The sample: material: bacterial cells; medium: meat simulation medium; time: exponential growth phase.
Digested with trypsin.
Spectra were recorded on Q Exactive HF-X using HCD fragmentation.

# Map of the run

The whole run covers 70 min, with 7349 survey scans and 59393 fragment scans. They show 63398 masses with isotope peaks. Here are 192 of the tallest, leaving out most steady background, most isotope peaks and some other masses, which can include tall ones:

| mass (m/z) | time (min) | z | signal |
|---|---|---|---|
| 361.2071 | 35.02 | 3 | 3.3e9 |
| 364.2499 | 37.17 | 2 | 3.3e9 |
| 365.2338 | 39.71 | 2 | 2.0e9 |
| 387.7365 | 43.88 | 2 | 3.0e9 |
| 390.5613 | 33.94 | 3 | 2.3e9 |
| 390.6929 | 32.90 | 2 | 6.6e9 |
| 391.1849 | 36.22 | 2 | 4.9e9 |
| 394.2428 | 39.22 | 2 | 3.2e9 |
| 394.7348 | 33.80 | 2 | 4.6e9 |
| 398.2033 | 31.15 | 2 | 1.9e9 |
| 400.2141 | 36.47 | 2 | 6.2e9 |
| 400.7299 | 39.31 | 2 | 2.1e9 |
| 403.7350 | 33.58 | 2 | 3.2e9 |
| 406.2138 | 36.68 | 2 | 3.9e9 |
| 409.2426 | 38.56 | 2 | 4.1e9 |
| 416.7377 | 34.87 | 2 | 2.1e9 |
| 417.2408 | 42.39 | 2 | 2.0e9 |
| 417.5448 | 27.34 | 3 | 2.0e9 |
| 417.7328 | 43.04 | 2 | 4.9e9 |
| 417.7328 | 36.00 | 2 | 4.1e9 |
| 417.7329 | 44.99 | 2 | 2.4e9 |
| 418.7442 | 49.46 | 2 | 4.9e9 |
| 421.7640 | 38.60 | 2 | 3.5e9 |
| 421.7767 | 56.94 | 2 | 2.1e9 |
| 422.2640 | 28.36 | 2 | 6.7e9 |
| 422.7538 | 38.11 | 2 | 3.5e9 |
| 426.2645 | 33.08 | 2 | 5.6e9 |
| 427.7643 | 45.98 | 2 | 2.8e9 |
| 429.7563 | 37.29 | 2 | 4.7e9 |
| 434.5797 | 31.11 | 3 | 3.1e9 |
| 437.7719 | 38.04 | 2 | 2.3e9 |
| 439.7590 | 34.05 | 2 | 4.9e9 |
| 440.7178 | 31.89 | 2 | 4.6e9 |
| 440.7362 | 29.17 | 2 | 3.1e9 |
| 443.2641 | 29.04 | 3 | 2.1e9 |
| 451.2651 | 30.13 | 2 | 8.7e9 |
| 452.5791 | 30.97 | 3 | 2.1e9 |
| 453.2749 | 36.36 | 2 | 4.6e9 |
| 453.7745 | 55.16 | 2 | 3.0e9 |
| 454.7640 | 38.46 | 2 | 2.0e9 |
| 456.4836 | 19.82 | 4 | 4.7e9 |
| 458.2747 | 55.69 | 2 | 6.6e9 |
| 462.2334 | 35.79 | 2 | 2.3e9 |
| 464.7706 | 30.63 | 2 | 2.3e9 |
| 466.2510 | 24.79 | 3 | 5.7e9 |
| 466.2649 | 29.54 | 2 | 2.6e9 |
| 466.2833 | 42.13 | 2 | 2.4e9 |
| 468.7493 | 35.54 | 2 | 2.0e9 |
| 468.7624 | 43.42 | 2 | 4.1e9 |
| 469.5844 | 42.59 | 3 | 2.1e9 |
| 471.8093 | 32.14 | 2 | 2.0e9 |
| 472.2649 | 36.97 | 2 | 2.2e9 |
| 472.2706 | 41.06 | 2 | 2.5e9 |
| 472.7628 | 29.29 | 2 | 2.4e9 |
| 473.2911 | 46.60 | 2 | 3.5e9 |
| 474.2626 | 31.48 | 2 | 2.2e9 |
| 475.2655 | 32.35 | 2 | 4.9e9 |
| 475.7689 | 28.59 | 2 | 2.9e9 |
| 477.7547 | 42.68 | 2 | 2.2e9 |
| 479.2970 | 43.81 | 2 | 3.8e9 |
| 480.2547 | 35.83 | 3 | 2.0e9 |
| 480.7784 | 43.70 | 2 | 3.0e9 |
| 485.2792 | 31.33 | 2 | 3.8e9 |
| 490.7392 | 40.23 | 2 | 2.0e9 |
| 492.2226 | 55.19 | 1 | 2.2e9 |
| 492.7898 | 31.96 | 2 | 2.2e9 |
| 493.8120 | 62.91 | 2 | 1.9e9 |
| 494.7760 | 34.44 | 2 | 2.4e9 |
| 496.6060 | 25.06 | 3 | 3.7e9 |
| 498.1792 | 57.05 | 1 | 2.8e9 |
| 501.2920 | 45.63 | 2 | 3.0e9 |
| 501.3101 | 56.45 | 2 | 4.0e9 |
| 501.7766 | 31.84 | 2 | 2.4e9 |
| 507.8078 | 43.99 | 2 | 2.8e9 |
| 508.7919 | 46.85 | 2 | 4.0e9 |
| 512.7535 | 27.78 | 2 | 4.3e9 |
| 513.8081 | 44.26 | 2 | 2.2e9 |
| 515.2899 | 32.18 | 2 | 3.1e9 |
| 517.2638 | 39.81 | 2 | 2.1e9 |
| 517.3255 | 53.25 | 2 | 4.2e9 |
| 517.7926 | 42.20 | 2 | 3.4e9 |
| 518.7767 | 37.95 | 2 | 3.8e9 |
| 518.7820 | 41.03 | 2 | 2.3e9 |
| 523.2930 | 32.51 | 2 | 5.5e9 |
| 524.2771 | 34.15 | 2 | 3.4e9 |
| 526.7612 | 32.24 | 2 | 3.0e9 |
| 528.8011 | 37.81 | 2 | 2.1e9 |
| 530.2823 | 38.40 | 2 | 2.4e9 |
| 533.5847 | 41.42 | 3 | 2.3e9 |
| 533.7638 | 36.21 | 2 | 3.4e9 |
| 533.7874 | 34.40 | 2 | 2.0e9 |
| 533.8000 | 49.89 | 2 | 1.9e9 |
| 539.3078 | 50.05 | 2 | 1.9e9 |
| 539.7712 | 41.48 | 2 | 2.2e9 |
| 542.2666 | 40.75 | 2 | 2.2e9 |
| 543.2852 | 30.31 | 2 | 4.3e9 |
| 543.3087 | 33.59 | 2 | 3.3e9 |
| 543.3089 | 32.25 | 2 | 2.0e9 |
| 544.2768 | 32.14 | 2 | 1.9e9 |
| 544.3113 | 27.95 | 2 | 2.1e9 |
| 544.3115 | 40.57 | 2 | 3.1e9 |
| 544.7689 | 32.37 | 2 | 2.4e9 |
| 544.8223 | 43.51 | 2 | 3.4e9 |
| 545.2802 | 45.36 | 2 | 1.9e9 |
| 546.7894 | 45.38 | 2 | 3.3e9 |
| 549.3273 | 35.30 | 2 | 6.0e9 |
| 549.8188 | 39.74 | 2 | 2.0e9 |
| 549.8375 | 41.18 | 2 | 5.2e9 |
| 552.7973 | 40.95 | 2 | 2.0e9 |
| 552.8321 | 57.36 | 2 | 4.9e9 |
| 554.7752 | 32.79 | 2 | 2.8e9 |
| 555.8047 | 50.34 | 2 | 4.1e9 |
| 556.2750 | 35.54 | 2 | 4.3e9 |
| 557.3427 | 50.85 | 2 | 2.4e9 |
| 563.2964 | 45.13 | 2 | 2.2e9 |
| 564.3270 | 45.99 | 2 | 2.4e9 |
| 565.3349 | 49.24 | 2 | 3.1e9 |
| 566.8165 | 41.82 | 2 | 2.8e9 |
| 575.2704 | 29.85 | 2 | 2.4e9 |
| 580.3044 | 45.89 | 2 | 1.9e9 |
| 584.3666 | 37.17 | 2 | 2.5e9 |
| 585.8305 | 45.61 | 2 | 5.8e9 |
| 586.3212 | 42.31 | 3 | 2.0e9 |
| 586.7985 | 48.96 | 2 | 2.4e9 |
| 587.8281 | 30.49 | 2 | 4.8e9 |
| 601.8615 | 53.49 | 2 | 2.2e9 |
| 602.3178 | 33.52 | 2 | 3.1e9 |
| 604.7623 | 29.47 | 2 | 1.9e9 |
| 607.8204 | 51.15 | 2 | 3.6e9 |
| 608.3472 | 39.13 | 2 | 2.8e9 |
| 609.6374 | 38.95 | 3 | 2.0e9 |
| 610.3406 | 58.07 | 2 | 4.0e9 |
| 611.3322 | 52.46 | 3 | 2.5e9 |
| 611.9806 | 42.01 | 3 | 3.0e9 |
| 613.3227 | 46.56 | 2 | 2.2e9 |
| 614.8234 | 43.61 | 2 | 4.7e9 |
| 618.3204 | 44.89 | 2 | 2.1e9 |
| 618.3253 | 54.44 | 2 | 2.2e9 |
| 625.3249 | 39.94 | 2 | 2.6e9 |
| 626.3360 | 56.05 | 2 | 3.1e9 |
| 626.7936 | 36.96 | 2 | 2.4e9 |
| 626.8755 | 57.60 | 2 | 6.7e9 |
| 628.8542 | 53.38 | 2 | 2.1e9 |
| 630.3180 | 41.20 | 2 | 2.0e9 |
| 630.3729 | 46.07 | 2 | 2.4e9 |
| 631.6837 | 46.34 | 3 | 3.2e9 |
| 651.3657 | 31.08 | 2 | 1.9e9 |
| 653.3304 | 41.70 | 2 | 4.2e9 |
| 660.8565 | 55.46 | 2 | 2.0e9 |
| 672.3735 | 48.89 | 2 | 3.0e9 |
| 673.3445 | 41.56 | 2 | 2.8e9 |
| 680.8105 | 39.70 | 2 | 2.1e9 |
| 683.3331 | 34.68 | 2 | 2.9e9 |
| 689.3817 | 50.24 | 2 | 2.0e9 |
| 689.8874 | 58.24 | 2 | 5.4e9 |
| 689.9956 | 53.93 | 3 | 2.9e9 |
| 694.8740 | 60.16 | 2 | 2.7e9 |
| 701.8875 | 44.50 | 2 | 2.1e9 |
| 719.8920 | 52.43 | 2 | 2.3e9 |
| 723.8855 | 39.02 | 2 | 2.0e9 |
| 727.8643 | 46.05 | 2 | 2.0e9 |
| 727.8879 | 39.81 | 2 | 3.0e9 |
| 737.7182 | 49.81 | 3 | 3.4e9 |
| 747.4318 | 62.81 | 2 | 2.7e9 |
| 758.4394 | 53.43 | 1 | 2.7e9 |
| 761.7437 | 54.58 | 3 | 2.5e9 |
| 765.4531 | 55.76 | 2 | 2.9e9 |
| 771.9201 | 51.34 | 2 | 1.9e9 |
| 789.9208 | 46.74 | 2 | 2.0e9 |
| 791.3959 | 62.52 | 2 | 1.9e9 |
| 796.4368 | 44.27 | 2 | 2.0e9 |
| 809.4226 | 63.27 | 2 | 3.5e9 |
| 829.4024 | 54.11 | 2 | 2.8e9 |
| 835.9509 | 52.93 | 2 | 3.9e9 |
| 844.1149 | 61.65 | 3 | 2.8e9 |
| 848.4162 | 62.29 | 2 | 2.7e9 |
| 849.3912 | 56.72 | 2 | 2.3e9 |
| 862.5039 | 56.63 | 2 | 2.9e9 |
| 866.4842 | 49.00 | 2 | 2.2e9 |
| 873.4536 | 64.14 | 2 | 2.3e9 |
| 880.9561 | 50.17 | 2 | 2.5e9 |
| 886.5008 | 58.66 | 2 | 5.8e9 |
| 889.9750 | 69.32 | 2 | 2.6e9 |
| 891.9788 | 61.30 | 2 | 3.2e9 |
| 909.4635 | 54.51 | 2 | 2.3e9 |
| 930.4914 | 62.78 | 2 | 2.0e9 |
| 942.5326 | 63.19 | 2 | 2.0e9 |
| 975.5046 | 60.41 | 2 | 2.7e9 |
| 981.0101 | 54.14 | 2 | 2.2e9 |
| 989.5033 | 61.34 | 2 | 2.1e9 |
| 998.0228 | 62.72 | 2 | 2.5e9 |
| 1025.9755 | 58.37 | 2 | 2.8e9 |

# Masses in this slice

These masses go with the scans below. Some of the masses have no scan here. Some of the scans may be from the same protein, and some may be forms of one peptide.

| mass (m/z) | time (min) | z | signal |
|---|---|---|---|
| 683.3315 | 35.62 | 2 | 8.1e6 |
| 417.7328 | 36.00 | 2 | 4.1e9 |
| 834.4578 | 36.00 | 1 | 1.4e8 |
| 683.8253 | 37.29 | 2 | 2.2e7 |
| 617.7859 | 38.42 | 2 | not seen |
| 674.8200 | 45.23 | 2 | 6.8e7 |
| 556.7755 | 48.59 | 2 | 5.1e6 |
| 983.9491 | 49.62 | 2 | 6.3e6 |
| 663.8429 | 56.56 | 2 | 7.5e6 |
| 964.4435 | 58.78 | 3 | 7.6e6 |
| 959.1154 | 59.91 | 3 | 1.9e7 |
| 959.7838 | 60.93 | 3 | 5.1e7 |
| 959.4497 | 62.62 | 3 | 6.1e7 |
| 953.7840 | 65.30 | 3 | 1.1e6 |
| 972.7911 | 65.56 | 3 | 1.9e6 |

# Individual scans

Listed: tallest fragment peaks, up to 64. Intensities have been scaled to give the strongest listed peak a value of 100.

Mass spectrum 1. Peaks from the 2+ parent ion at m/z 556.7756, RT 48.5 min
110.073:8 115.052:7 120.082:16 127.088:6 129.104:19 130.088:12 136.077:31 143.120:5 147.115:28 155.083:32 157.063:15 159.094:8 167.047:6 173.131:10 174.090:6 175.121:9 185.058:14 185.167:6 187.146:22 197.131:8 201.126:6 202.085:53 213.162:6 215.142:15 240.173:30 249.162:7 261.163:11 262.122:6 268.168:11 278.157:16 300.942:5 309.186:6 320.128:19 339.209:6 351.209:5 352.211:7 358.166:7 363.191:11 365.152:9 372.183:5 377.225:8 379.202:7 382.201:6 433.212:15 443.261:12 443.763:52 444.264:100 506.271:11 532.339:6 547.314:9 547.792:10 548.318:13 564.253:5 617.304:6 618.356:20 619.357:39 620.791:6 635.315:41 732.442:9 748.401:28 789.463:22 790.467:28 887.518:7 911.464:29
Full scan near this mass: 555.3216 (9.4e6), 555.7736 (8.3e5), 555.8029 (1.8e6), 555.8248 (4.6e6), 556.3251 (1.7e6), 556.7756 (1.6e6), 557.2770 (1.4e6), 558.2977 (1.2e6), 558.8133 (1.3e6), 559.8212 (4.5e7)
Proposed peptides:
1. SNYLEEVMK (99%)
Source protein: Phosphoketolase family protein (C122C_1576, A0A9Q3SWF7)
Labelled peaks:
| m/z | ion |
|---|---|
| 147.115 | y1 |
| 278.157 | y2 |
| 377.225 | y3 |
| 506.271 | y4 |
| 635.315 | y5 |
| 748.401 | y6 |
| 911.464 | y7 |
| 202.085 | b2 |
| 365.152 | b3 |
| 129.104 | y1-H2O |
| 130.088 | y1-NH3 |
| 617.304 | y5-H2O |
| 185.058 | b2-NH3 |
| 174.090 | a2 |
| 358.166 | internal EEV |
| 372.183 | internal LEE |
| 136.077 | imm. Y |

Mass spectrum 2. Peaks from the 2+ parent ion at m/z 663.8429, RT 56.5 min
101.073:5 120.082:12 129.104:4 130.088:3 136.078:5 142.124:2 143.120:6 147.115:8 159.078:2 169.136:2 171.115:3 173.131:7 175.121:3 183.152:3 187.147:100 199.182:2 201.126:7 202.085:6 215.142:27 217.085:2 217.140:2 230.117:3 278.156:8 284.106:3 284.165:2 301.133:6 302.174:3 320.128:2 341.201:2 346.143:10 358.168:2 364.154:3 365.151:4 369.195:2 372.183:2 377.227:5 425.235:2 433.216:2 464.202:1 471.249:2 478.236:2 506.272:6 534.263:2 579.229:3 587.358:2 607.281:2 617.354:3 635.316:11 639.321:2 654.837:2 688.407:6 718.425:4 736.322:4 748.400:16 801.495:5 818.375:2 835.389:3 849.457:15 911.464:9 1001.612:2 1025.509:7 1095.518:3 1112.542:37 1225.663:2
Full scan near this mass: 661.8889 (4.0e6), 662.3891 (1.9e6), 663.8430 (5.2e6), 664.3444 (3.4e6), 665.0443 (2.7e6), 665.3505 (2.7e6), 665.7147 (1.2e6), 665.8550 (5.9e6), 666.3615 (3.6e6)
Compared with scan 1, this peptide measures about 214.13 Da heavier. Shared peaks include scan 1's y1, y2, y3, y4, y5, y6 and y7.
Proposed peptides:
1. TLSNYLEEVMK (99%)
Source protein: Phosphoketolase family protein (C122C_1576, A0A9Q3SWF7)
Labelled peaks:
| m/z | ion |
|---|---|
| 147.115 | y1 |
| 278.156 | y2 |
| 377.227 | y3 |
| 506.272 | y4 |
| 635.316 | y5 |
| 748.400 | y6 |
| 911.464 | y7 |
| 1025.509 | y8 |
| 1112.542 | y9 |
| 215.142 | b2 |
| 302.174 | b3 |
| 129.104 | y1-H2O |
| 130.088 | y1-NH3 |
| 1095.518 | y9-NH3 |
| 284.165 | b3-H2O |
| 187.147 | a2 |
| 654.837 | parent-H2O^2 |
| 173.131 | internal LS-CO |
| 201.126 | internal LS |
| 202.085 | internal SN |
| 365.151 | internal SNY |
| 372.183 | internal LEE |
| 471.249 | internal LEEV |
| 478.236 | internal LSNY |
| 136.078 | imm. Y |

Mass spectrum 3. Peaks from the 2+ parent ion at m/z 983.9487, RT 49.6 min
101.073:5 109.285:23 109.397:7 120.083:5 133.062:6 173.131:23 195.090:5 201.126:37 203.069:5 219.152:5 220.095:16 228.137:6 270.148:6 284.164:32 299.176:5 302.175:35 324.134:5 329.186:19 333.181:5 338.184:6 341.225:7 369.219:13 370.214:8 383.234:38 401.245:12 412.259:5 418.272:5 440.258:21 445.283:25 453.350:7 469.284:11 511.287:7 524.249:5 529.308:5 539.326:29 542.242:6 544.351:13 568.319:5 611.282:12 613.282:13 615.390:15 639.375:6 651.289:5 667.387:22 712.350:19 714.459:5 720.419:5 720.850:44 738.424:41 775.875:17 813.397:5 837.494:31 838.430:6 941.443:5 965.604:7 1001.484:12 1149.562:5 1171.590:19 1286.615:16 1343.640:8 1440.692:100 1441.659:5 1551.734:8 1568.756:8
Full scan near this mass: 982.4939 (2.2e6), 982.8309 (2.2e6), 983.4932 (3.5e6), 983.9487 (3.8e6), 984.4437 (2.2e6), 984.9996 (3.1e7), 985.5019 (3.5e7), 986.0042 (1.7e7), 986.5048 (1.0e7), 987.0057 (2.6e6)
Proposed peptides:
1. GHEFAAVTQNMDMTTLSN (90%)
Source protein: Phosphoketolase family protein (C122C_1576, A0A9Q3SWF7)
Labelled peaks:
| m/z | ion |
|---|---|
| 133.062 | y1 |
| 220.095 | y2 |
| 333.181 | y3 |
| 195.090 | b2 |
| 324.134 | b3 |
| 542.242 | b5 |
| 613.282 | b6 |
| 712.350 | b7 |
| 813.397 | b8 |
| 651.289 | b12^2 |
| 203.069 | y2-NH3 |
| 101.073 | imm. Q |
| 120.083 | imm. F |

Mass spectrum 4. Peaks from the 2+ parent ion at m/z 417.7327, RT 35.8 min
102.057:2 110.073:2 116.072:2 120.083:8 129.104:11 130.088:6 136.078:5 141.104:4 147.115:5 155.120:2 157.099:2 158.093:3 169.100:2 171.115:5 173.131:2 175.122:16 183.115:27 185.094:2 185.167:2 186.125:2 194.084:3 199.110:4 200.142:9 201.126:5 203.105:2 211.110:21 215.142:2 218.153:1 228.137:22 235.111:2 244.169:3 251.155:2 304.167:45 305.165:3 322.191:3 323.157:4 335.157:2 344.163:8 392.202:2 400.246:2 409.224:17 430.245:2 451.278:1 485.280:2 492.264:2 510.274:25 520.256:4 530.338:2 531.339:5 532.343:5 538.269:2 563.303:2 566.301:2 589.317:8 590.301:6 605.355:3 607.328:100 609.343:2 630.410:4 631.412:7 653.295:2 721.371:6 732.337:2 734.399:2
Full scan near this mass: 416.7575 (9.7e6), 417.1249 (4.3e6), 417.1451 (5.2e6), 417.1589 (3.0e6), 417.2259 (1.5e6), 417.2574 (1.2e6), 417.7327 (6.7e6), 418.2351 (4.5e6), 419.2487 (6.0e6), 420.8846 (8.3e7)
Proposed peptides:
1. LNPTSFR (99%)
Source protein: Phosphoketolase family protein (C122C_1576, A0A9Q3SWF7)
Labelled peaks:
| m/z | ion |
|---|---|
| 175.122 | y1 |
| 322.191 | y2 |
| 409.224 | y3 |
| 510.274 | y4 |
| 607.328 | y5 |
| 304.167 | y5^2 |
| 721.371 | y6 |
| 228.137 | b2 |
| 158.093 | y1-NH3 |
| 305.165 | y2-NH3 |
| 392.202 | y3-NH3 |
| 492.264 | y4-H2O |
| 589.317 | y5-H2O |
| 590.301 | y5-NH3 |
| 211.110 | b2-NH3 |
| 200.142 | a2 |
| 171.115 | internal PT-CO |
| 199.110 | internal PT |
| 235.111 | internal SF |
| 120.083 | imm. F |

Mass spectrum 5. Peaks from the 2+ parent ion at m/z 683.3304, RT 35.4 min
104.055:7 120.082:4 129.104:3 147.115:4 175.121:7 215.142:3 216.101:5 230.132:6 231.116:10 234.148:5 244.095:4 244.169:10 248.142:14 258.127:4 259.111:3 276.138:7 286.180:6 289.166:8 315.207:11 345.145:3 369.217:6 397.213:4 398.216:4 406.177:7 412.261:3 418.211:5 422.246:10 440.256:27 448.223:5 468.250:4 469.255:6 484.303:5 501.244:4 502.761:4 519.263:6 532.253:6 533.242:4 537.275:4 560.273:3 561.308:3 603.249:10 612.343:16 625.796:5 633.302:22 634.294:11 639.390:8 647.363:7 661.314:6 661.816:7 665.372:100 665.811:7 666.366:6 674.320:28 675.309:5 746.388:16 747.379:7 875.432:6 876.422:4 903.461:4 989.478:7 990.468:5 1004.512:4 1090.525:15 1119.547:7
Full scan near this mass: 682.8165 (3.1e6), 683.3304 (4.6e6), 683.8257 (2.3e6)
Proposed peptides:
1. QFTNEITNENR (99%)
Source protein: Phosphoketolase family protein (C122C_1576, A0A9Q3SWF7)
Labelled peaks:
| m/z | ion |
|---|---|
| 175.121 | y1 |
| 289.166 | y2 |
| 418.211 | y3 |
| 532.253 | y4 |
| 633.302 | y5 |
| 746.388 | y6 |
| 875.432 | y7 |
| 989.478 | y8 |
| 1090.525 | y9 |
| 276.138 | b2 |
| 258.127 | b2-H2O |
| 259.111 | b2-NH3 |
| 603.249 | b5-NH3 |
| 248.142 | a2 |
| 674.320 | parent-H2O^2 |
| 345.145 | internal TNE |
| 120.082 | imm. F |

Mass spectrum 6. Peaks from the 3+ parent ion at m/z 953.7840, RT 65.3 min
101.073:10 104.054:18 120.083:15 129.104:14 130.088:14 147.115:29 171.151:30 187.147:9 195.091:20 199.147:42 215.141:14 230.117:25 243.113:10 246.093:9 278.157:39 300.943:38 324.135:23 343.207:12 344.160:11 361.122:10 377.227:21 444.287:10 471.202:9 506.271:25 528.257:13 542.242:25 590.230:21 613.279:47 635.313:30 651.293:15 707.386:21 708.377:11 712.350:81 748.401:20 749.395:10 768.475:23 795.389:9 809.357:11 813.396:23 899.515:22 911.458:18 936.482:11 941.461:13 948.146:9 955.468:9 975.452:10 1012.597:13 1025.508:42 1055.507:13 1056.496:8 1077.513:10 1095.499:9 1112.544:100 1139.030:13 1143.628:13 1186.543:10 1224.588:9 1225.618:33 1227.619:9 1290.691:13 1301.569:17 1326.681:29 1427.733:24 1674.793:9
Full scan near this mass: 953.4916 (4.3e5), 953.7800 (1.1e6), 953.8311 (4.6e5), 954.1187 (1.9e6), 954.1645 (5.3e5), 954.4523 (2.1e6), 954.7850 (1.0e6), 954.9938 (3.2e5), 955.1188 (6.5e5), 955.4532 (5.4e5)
Relative to scan 3, the neutral mass is about 892.45 Da heavier. Recurring here: that scan's b2, b3, b5, b6, b7, b8 and b12^2. Moved by the same mass: scan 3's y1 to 1025.508 (y8 here), y2 to 1112.544 (y9 here), y3 to 1225.618 (y10 here).
Proposed peptides:
1. GHEFAAVTQNMDMTTLSNYLEEVMK (99%)
Source protein: Phosphoketolase family protein (C122C_1576, A0A9Q3SWF7)
Labelled peaks:
| m/z | ion |
|---|---|
| 147.115 | y1 |
| 278.157 | y2 |
| 377.227 | y3 |
| 506.271 | y4 |
| 635.313 | y5 |
| 748.401 | y6 |
| 911.458 | y7 |
| 1025.508 | y8 |
| 1112.544 | y9 |
| 1225.618 | y10 |
| 1326.681 | y11 |
| 1427.733 | y12 |
| 195.091 | b2 |
| 324.135 | b3 |
| 471.202 | b4 |
| 542.242 | b5 |
| 613.279 | b6 |
| 712.350 | b7 |
| 813.396 | b8 |
| 941.461 | b9 |
| 1055.507 | b10 |
| 528.257 | b10^2 |
| 1186.543 | b11 |
| 1301.569 | b12 |
| 651.293 | b12^2 |
| 129.104 | y1-H2O |
| 130.088 | y1-NH3 |
| 795.389 | b8-H2O |
| 809.357 | b15-NH3^2 |
| 187.147 | internal TL-CO |
| 215.141 | internal TL |
| 230.117 | internal TQ |
| 243.113 | internal QN |
| 246.093 | internal NM |
| 344.160 | internal TQN |
| 361.122 | internal NMD |
| 101.073 | imm. Q |
| 104.054 | imm. M |
| 120.083 | imm. F |

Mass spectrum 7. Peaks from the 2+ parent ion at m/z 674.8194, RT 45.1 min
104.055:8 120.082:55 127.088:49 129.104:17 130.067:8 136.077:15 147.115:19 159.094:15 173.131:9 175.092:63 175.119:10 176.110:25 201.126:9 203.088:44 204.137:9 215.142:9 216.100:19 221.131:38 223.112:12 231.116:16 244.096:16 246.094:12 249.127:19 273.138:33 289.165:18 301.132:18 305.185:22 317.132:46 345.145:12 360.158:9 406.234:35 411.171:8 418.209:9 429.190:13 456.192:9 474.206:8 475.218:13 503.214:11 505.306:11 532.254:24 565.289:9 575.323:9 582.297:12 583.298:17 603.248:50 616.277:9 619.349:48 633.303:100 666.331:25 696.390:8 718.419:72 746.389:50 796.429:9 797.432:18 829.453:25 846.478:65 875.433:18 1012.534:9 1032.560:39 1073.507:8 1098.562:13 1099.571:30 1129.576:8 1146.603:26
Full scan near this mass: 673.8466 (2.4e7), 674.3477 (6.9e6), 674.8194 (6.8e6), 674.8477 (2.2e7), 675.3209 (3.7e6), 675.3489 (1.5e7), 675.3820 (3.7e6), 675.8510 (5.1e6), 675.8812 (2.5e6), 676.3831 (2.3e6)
Relative to scan 5, this peptide measures about 17.02 Da lighter. The peaks in common include that scan's y1, y2, y3, y4, y5, y6 and y7.
Proposed peptides:
1. [Gln->pyro-Glu]-QFTNEITNENR (99%)
Source protein: Phosphoketolase family protein (C122C_1576, A0A9Q3SWF7)
Labelled peaks:
| m/z | ion |
|---|---|
| 175.119 | y1 |
| 289.165 | y2 |
| 418.209 | y3 |
| 532.254 | y4 |
| 633.303 | y5 |
| 746.389 | y6 |
| 875.433 | y7 |
| 360.158 | b3 |
| 474.206 | b4 |
| 603.248 | b5 |
| 616.277 | y5-NH3 |
| 1073.507 | y9-NH3 |
| 456.192 | b4-H2O |
| 231.116 | a2 |
| 345.145 | internal TNE |
| 120.082 | imm. F |

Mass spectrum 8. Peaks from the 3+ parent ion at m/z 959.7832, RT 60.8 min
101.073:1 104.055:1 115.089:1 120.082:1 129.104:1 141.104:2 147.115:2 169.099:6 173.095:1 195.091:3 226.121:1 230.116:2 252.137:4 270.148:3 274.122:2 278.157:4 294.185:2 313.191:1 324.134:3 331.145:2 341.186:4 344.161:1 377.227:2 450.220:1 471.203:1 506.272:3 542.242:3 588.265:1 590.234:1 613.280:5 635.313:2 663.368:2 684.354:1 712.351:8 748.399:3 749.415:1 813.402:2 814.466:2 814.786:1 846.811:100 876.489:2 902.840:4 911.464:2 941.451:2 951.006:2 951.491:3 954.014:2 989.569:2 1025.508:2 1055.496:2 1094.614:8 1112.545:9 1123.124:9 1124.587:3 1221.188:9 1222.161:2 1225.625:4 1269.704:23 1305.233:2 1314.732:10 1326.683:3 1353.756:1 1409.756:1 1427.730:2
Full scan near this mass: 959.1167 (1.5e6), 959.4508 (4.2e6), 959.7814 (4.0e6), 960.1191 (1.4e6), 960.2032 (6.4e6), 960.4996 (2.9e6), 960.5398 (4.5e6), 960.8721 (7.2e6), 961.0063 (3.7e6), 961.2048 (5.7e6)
Proposed peptides:
1. GHEFAAVTQNM[Oxidation]DMTTLSNYLEEVMK with an M+2 precursor (50%)
2. GHEFAAVTQNMDM[Oxidation]TTLSNYLEEVMK with an M+2 precursor (45%)
Same sequence; the site is what is uncertain.
Source protein: Phosphoketolase family protein (C122C_1576, A0A9Q3SWF7)
Labelled peaks (top candidate):
| m/z | ion |
|---|---|
| 147.115 | y1 |
| 278.157 | y2 |
| 377.227 | y3 |
| 506.272 | y4 |
| 635.313 | y5 |
| 748.399 | y6 |
| 911.464 | y7 |
| 1025.508 | y8 |
| 1112.545 | y9 |
| 1225.625 | y10 |
| 1326.683 | y11 |
| 1427.730 | y12 |
| 195.091 | b2 |
| 324.134 | b3 |
| 471.203 | b4 |
| 542.242 | b5 |
| 613.280 | b6 |
| 712.351 | b7 |
| 813.402 | b8 |
| 941.451 | b9 |
| 1055.496 | b10 |
| 129.104 | y1-H2O |
| 684.354 | a7 |
| 344.161 | internal TQN |
| 101.073 | imm. Q |
| 104.055 | imm. M |
| 120.082 | imm. F |

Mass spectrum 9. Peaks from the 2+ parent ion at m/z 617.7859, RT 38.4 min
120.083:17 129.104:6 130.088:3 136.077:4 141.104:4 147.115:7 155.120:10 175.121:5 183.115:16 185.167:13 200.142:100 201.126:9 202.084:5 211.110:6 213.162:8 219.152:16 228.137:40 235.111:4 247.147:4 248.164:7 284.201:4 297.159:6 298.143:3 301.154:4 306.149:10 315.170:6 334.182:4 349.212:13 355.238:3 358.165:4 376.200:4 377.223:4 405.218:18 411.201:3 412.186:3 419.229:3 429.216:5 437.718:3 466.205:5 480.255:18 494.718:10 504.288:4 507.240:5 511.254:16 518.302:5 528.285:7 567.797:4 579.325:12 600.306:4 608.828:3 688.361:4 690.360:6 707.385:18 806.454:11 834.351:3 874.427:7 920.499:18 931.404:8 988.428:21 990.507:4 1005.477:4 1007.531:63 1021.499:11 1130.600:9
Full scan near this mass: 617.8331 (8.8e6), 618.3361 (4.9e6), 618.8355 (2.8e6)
Proposed peptides:
1. VFGPD[Dehydrated]ETMSNR (15%)
2. VFGPDET[Dehydrated]MSNR (15%)
3. VFGPDE[Dehydrated]TMSNR (5%)
Same sequence; the site is what is uncertain.
Source protein: Phosphoketolase family protein (C122C_1576, A0A9Q3SWF7), if the peptide is right
Labelled peaks (top candidate):
| m/z | ion |
|---|---|
| 175.121 | y1 |
| 376.200 | y3 |
| 507.240 | y4 |
| 834.351 | y7 |
| 931.404 | y8 |
| 466.205 | y8^2 |
| 988.428 | y9 |
| 494.718 | y9^2 |
| 247.147 | b2 |
| 219.152 | a2 |
| 120.083 | imm. F |

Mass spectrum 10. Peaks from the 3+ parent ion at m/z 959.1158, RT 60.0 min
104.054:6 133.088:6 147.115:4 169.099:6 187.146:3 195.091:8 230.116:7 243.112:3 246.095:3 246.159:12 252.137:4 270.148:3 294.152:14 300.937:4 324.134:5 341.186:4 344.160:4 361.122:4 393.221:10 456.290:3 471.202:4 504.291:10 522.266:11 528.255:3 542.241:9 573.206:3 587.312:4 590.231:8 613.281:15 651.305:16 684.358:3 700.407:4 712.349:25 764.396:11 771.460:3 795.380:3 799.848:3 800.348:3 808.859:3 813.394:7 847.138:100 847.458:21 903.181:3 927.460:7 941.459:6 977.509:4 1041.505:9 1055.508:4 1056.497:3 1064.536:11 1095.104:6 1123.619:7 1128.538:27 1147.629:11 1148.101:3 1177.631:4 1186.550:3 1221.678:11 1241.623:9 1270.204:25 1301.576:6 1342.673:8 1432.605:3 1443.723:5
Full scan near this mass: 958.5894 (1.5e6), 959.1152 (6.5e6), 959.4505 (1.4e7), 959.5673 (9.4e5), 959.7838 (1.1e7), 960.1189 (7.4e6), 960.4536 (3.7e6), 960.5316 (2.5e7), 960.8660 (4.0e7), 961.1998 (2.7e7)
Against scan 6, the neutral mass is about 16.00 Da heavier. Recurring here: that scan's b7, b8, b9, b10, b10^2, b11, b12 and y1. Shifted by that mass: scan 6's y2 to 294.152, y3 to 393.221, y4 to 522.266, y5 to 651.305, y6 to 764.396.
Proposed peptides:
1. GHEFAAVTQNMDMTTLSNYLEEVM[Oxidation]K (99%)
Source protein: Phosphoketolase family protein (C122C_1576, A0A9Q3SWF7)
Labelled peaks:
| m/z | ion |
|---|---|
| 147.115 | y1 |
| 294.152 | y2 |
| 393.221 | y3 |
| 522.266 | y4 |
| 651.305 | y5 |
| 764.396 | y6 |
| 927.460 | y7 |
| 1041.505 | y8 |
| 1128.538 | y9 |
| 1241.623 | y10 |
| 1342.673 | y11 |
| 1443.723 | y12 |
| 195.091 | b2 |
| 324.134 | b3 |
| 471.202 | b4 |
| 542.241 | b5 |
| 613.281 | b6 |
| 712.349 | b7 |
| 813.394 | b8 |
| 941.459 | b9 |
| 1055.508 | b10 |
| 528.255 | b10^2 |
| 1186.550 | b11 |
| 1301.576 | b12 |
| 1432.605 | b13 |
| 587.312 | y5-CH4SO |
| 977.509 | y8-CH4SO |
| 1064.536 | y9-CH4SO |
| 1177.631 | y10-CH4SO |
| 808.859 | b15-H2O^2 |
| 684.358 | a7 |
| 230.116 | internal TQ |
| 243.112 | internal QN |
| 246.095 | internal NM |
| 344.160 | internal TQN |
| 361.122 | internal NMD |
| 104.054 | imm. M |

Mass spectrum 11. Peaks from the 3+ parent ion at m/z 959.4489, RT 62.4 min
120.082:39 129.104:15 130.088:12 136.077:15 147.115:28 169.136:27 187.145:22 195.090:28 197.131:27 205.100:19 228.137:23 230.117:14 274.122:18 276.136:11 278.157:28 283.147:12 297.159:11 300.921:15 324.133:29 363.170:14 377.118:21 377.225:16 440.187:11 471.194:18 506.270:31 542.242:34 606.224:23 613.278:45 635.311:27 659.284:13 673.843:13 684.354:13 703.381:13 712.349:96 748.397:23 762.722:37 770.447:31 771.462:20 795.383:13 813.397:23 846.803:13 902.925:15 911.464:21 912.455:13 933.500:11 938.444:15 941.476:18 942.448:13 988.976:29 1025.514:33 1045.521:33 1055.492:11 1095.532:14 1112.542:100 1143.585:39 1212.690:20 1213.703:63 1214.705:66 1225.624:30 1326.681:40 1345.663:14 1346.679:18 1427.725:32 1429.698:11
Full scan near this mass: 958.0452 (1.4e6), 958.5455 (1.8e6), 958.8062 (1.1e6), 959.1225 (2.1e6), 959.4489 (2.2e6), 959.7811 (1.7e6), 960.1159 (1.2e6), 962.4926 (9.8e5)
Proposed peptides:
1. GHEFAAVTQNM[Oxidation]DMTTLSNYLEEVMK with an M+1 precursor (90%)
2. GHEFAAVTQNMDM[Oxidation]TTLSNYLEEVMK with an M+1 precursor (10%)
Same sequence; the site is what is uncertain.
Source protein: Phosphoketolase family protein (C122C_1576, A0A9Q3SWF7)
Labelled peaks (top candidate):
| m/z | ion |
|---|---|
| 147.115 | y1 |
| 278.157 | y2 |
| 377.225 | y3 |
| 506.270 | y4 |
| 635.311 | y5 |
| 748.397 | y6 |
| 911.464 | y7 |
| 1025.514 | y8 |
| 1112.542 | y9 |
| 1225.624 | y10 |
| 1326.681 | y11 |
| 1427.725 | y12 |
| 195.090 | b2 |
| 324.133 | b3 |
| 542.242 | b5 |
| 613.278 | b6 |
| 712.349 | b7 |
| 813.397 | b8 |
| 1055.492 | b10 |
| 659.284 | b12^2 |
| 129.104 | y1-H2O |
| 130.088 | y1-NH3 |
| 795.383 | b8-H2O |
| 684.354 | a7 |
| 230.117 | internal TQ |
| 377.118 | internal NM[Oxidation]D |
| 120.082 | imm. F |
| 136.077 | imm. Y |

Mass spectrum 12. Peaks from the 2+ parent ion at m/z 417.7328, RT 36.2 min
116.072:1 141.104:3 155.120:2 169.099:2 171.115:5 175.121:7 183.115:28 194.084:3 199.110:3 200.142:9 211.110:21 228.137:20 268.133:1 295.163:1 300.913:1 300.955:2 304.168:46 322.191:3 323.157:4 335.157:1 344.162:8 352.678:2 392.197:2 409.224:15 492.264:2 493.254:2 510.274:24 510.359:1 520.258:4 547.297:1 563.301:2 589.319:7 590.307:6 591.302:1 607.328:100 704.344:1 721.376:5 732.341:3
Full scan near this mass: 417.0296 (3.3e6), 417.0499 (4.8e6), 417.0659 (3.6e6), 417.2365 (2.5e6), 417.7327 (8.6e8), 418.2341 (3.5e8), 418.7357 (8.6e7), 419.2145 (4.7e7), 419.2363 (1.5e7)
The same precursor as scan 4 and at about the same time. Shared peaks include that scan's b2, y1, y2, y3, y4, y5, y5^2 and y6.
Proposed peptides:
1. LNPTSFR (99%)
Source protein: Phosphoketolase family protein (C122C_1576, A0A9Q3SWF7)
Labelled peaks:
| m/z | ion |
|---|---|
| 175.121 | y1 |
| 322.191 | y2 |
| 409.224 | y3 |
| 510.274 | y4 |
| 607.328 | y5 |
| 304.168 | y5^2 |
| 721.376 | y6 |
| 228.137 | b2 |
| 392.197 | y3-NH3 |
| 492.264 | y4-H2O |
| 589.319 | y5-H2O |
| 590.307 | y5-NH3 |
| 295.163 | y5-H2O^2 |
| 704.344 | y6-NH3 |
| 352.678 | y6-NH3^2 |
| 211.110 | b2-NH3 |
| 200.142 | a2 |
| 171.115 | internal PT-CO |
| 199.110 | internal PT |

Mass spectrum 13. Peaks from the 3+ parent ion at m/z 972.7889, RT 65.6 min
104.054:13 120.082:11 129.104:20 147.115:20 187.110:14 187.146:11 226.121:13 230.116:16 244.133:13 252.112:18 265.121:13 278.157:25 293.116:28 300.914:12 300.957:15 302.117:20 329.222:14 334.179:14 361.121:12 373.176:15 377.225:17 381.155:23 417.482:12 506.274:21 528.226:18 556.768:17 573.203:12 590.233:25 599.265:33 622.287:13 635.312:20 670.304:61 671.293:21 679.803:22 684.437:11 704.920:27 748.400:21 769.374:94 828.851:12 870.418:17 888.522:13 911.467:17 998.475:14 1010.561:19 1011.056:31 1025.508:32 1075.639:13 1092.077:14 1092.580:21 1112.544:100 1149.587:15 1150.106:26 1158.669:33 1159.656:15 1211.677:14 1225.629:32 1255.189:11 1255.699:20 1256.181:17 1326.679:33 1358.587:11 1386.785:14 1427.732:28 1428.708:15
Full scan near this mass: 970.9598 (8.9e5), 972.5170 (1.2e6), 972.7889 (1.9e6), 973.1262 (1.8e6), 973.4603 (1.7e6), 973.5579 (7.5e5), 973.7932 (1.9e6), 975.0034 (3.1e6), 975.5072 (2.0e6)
Compared with scan 6, this peptide measures about 57.01 Da heavier. The peaks in common include scan 6's y5, y6, y7, y8, y9, y10, y11 and y12. Moved by the same mass: scan 6's b2 to 252.112, b3 to 381.155, b4 to 528.226, b5 to 599.265, b6 to 670.304.
Proposed peptides:
1. [Carbamidomethyl]-GHEFAAVTQNMDMTTLSNYLEEVMK (65%)
2. GH[Carbamidomethyl]EFAAVTQNMDMTTLSNYLEEVMK (10%)
Same sequence; the site is what is uncertain.
Source protein: Phosphoketolase family protein (C122C_1576, A0A9Q3SWF7), if the peptide is right
Labelled peaks (top candidate):
| m/z | ion |
|---|---|
| 147.115 | y1 |
| 278.157 | y2 |
| 377.225 | y3 |
| 506.274 | y4 |
| 635.312 | y5 |
| 748.400 | y6 |
| 911.467 | y7 |
| 1025.508 | y8 |
| 1112.544 | y9 |
| 1225.629 | y10 |
| 1326.679 | y11 |
| 1427.732 | y12 |
| 252.112 | b2 |
| 381.155 | b3 |
| 528.226 | b4 |
| 599.265 | b5 |
| 670.304 | b6 |
| 769.374 | b7 |
| 870.418 | b8 |
| 998.475 | b9 |
| 556.768 | b10^2 |
| 622.287 | b11^2 |
| 1358.587 | b12 |
| 679.803 | b12^2 |
| 129.104 | y1-H2O |
| 671.293 | b12-NH3^2 |
| 230.116 | internal TQ |
| 361.121 | internal NMD |
| 104.054 | imm. M |
| 120.082 | imm. F |

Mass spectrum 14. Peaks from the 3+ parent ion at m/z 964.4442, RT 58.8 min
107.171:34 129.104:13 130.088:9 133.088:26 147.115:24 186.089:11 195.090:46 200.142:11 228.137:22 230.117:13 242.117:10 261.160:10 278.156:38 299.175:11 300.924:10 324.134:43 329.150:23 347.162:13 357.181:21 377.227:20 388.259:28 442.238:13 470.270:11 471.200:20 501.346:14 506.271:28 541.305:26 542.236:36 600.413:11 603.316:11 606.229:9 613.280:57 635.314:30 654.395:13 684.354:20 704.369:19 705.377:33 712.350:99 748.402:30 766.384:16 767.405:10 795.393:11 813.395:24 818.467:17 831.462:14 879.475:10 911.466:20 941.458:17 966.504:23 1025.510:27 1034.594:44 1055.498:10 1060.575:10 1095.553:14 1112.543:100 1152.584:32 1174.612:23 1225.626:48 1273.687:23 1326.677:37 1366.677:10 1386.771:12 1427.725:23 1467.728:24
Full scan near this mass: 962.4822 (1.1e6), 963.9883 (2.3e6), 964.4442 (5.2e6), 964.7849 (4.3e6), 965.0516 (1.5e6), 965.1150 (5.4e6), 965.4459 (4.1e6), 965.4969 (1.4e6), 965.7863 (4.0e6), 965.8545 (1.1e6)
Relative to scan 10, this peptide measures about 15.99 Da heavier. Recurring here: that scan's b3, b4, b6, b7, b8, b9, b10 and y1.
Proposed peptides:
1. GHEFAAVTQNM[Oxidation]DM[Oxidation]TTLSNYLEEVMK (99%)
Source protein: Phosphoketolase family protein (C122C_1576, A0A9Q3SWF7)
Labelled peaks:
| m/z | ion |
|---|---|
| 147.115 | y1 |
| 278.156 | y2 |
| 377.227 | y3 |
| 506.271 | y4 |
| 635.314 | y5 |
| 748.402 | y6 |
| 911.466 | y7 |
| 1025.510 | y8 |
| 1112.543 | y9 |
| 1225.626 | y10 |
| 1326.677 | y11 |
| 1427.725 | y12 |
| 195.090 | b2 |
| 324.134 | b3 |
| 471.200 | b4 |
| 613.280 | b6 |
| 712.350 | b7 |
| 813.395 | b8 |
| 941.458 | b9 |
| 1055.498 | b10 |
| 129.104 | y1-H2O |
| 130.088 | y1-NH3 |
| 795.393 | b8-H2O |
| 684.354 | a7 |
| 230.117 | internal TQ |
Likely interfering peptide: TSASITDVWSLYENVNK, 2+, precursor 963.99. Ions: y2 261.160, b4 347.162, y5 603.316, y6 766.384, y8 966.504, y9 1152.584, y11 1366.677, y12 1467.728

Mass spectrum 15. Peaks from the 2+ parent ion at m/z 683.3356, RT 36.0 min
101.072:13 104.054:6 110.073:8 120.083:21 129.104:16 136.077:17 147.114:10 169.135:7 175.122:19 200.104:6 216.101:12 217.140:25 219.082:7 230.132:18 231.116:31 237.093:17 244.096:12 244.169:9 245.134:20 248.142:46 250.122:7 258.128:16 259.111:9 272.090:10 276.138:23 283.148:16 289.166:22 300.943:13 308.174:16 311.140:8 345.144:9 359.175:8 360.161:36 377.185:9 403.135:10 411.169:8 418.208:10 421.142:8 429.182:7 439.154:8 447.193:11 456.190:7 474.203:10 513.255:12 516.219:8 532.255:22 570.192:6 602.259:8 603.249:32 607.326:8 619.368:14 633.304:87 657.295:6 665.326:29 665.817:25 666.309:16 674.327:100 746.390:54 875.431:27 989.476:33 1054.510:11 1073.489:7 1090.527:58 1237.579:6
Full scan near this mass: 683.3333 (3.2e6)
The same precursor as scan 5. Recurring here: that scan's y2, y3, y4, y5, y6, y7, y8 and y9.
Proposed peptides:
1. QFTNEITNENR (99%)
Source protein: Phosphoketolase family protein (C122C_1576, A0A9Q3SWF7)
Labelled peaks:
| m/z | ion |
|---|---|
| 175.122 | y1 |
| 289.166 | y2 |
| 418.208 | y3 |
| 532.255 | y4 |
| 633.304 | y5 |
| 746.390 | y6 |
| 875.431 | y7 |
| 989.476 | y8 |
| 1090.527 | y9 |
| 276.138 | b2 |
| 377.185 | b3 |
| 1073.489 | y9-NH3 |
| 258.128 | b2-H2O |
| 259.111 | b2-NH3 |
| 359.175 | b3-H2O |
| 360.161 | b3-NH3 |
| 474.203 | b4-NH3 |
| 602.259 | b5-H2O |
| 603.249 | b5-NH3 |
| 101.072 | a1 |
| 248.142 | a2 |
| 674.327 | parent-H2O^2 |
| 216.101 | internal TN |
| 244.096 | internal NE |
| 345.144 | internal TNE |
| 120.083 | imm. F |

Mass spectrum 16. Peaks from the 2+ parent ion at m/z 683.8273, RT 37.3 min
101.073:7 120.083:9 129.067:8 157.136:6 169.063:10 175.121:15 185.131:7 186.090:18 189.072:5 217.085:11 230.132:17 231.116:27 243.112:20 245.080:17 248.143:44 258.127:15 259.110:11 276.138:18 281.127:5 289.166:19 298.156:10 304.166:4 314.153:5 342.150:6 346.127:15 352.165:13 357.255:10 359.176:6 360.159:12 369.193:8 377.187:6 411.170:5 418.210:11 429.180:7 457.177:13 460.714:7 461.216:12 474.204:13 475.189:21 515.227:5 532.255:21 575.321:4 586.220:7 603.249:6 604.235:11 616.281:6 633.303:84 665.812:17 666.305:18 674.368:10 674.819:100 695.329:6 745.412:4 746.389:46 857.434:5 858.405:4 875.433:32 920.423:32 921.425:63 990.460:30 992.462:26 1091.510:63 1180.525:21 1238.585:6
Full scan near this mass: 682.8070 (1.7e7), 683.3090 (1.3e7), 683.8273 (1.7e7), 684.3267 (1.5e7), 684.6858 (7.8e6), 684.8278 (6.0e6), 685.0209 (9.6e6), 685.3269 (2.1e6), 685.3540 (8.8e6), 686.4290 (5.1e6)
Against scan 15, the neutral mass is about 0.98 Da heavier. The peaks in common include that scan's b3, y1, y2, y3, y4, y5, y6 and y7. Shifted by that mass: scan 15's y8 to 990.460, y9 to 1091.510.
Proposed peptides:
1. QFTN[Deamidated]EITNENR (99%)
Source protein: Phosphoketolase family protein (C122C_1576, A0A9Q3SWF7)
Labelled peaks:
| m/z | ion |
|---|---|
| 175.121 | y1 |
| 289.166 | y2 |
| 418.210 | y3 |
| 532.255 | y4 |
| 633.303 | y5 |
| 746.389 | y6 |
| 875.433 | y7 |
| 990.460 | y8 |
| 1091.510 | y9 |
| 1238.585 | y10 |
| 276.138 | b2 |
| 377.187 | b3 |
| 515.227 | y4-NH3 |
| 616.281 | y5-NH3 |
| 858.405 | y7-NH3 |
| 258.127 | b2-H2O |
| 259.110 | b2-NH3 |
| 359.176 | b3-H2O |
| 360.159 | b3-NH3 |
| 474.204 | b4-H2O |
| 475.189 | b4-NH3 |
| 603.249 | b5-H2O |
| 604.235 | b5-NH3 |
| 101.073 | a1 |
| 248.143 | a2 |
| 674.819 | parent-H2O^2 |
| 217.085 | internal TN[Deamidated] |
| 245.080 | internal N[Deamidated]E |
| 346.127 | internal TN[Deamidated]E |
| 120.083 | imm. F |

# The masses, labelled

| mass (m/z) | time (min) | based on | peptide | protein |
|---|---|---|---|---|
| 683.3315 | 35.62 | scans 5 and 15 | QFTNEITNENR | Phosphoketolase family protein (A0A9Q3SWF7) |
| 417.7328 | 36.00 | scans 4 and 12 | LNPTSFR | Phosphoketolase family protein (A0A9Q3SWF7) |
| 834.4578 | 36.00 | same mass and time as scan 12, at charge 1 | LNPTSFR | Phosphoketolase family protein (A0A9Q3SWF7) |
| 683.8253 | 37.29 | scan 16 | QFTN[Deamidated]EITNENR | Phosphoketolase family protein (A0A9Q3SWF7) |
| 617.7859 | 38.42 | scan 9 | VFGPD[Dehydrated]ETMSNR (only a guess) | Phosphoketolase family protein (A0A9Q3SWF7), if the peptide is right |
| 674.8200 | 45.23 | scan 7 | [Gln->pyro-Glu]-QFTNEITNENR | Phosphoketolase family protein (A0A9Q3SWF7) |
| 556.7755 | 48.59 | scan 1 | SNYLEEVMK | Phosphoketolase family protein (A0A9Q3SWF7) |
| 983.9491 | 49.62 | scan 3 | GHEFAAVTQNMDMTTLSN | Phosphoketolase family protein (A0A9Q3SWF7) |
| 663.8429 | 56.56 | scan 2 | TLSNYLEEVMK | Phosphoketolase family protein (A0A9Q3SWF7) |
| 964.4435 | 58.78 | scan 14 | GHEFAAVTQNM[Oxidation]DM[Oxidation]TTLSNYLEEVMK | Phosphoketolase family protein (A0A9Q3SWF7) |
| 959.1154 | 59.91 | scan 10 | GHEFAAVTQNMDMTTLSNYLEEVM[Oxidation]K | Phosphoketolase family protein (A0A9Q3SWF7) |
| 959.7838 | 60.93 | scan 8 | GHEFAAVTQNM[Oxidation]DMTTLSNYLEEVMK with an M+2 precursor (site uncertain) | Phosphoketolase family protein (A0A9Q3SWF7) |
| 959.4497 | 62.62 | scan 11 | GHEFAAVTQNM[Oxidation]DMTTLSNYLEEVMK with an M+1 precursor (site uncertain) | Phosphoketolase family protein (A0A9Q3SWF7) |
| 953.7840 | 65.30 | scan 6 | GHEFAAVTQNMDMTTLSNYLEEVMK | Phosphoketolase family protein (A0A9Q3SWF7) |
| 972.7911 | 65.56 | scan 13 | [Carbamidomethyl]-GHEFAAVTQNMDMTTLSNYLEEVMK (uncertain) | Phosphoketolase family protein (A0A9Q3SWF7), if the peptide is right |

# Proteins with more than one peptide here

- Scans 1, 2, 3, 4, 5, 6, 7, 8, 10, 11, 12, 14, 15 and 16: 6 peptides of Phosphoketolase family protein (C122C_1576, A0A9Q3SWF7). These scans cover residues 392-434 of its 817 residues. Scans 9 and 13 may belong here too.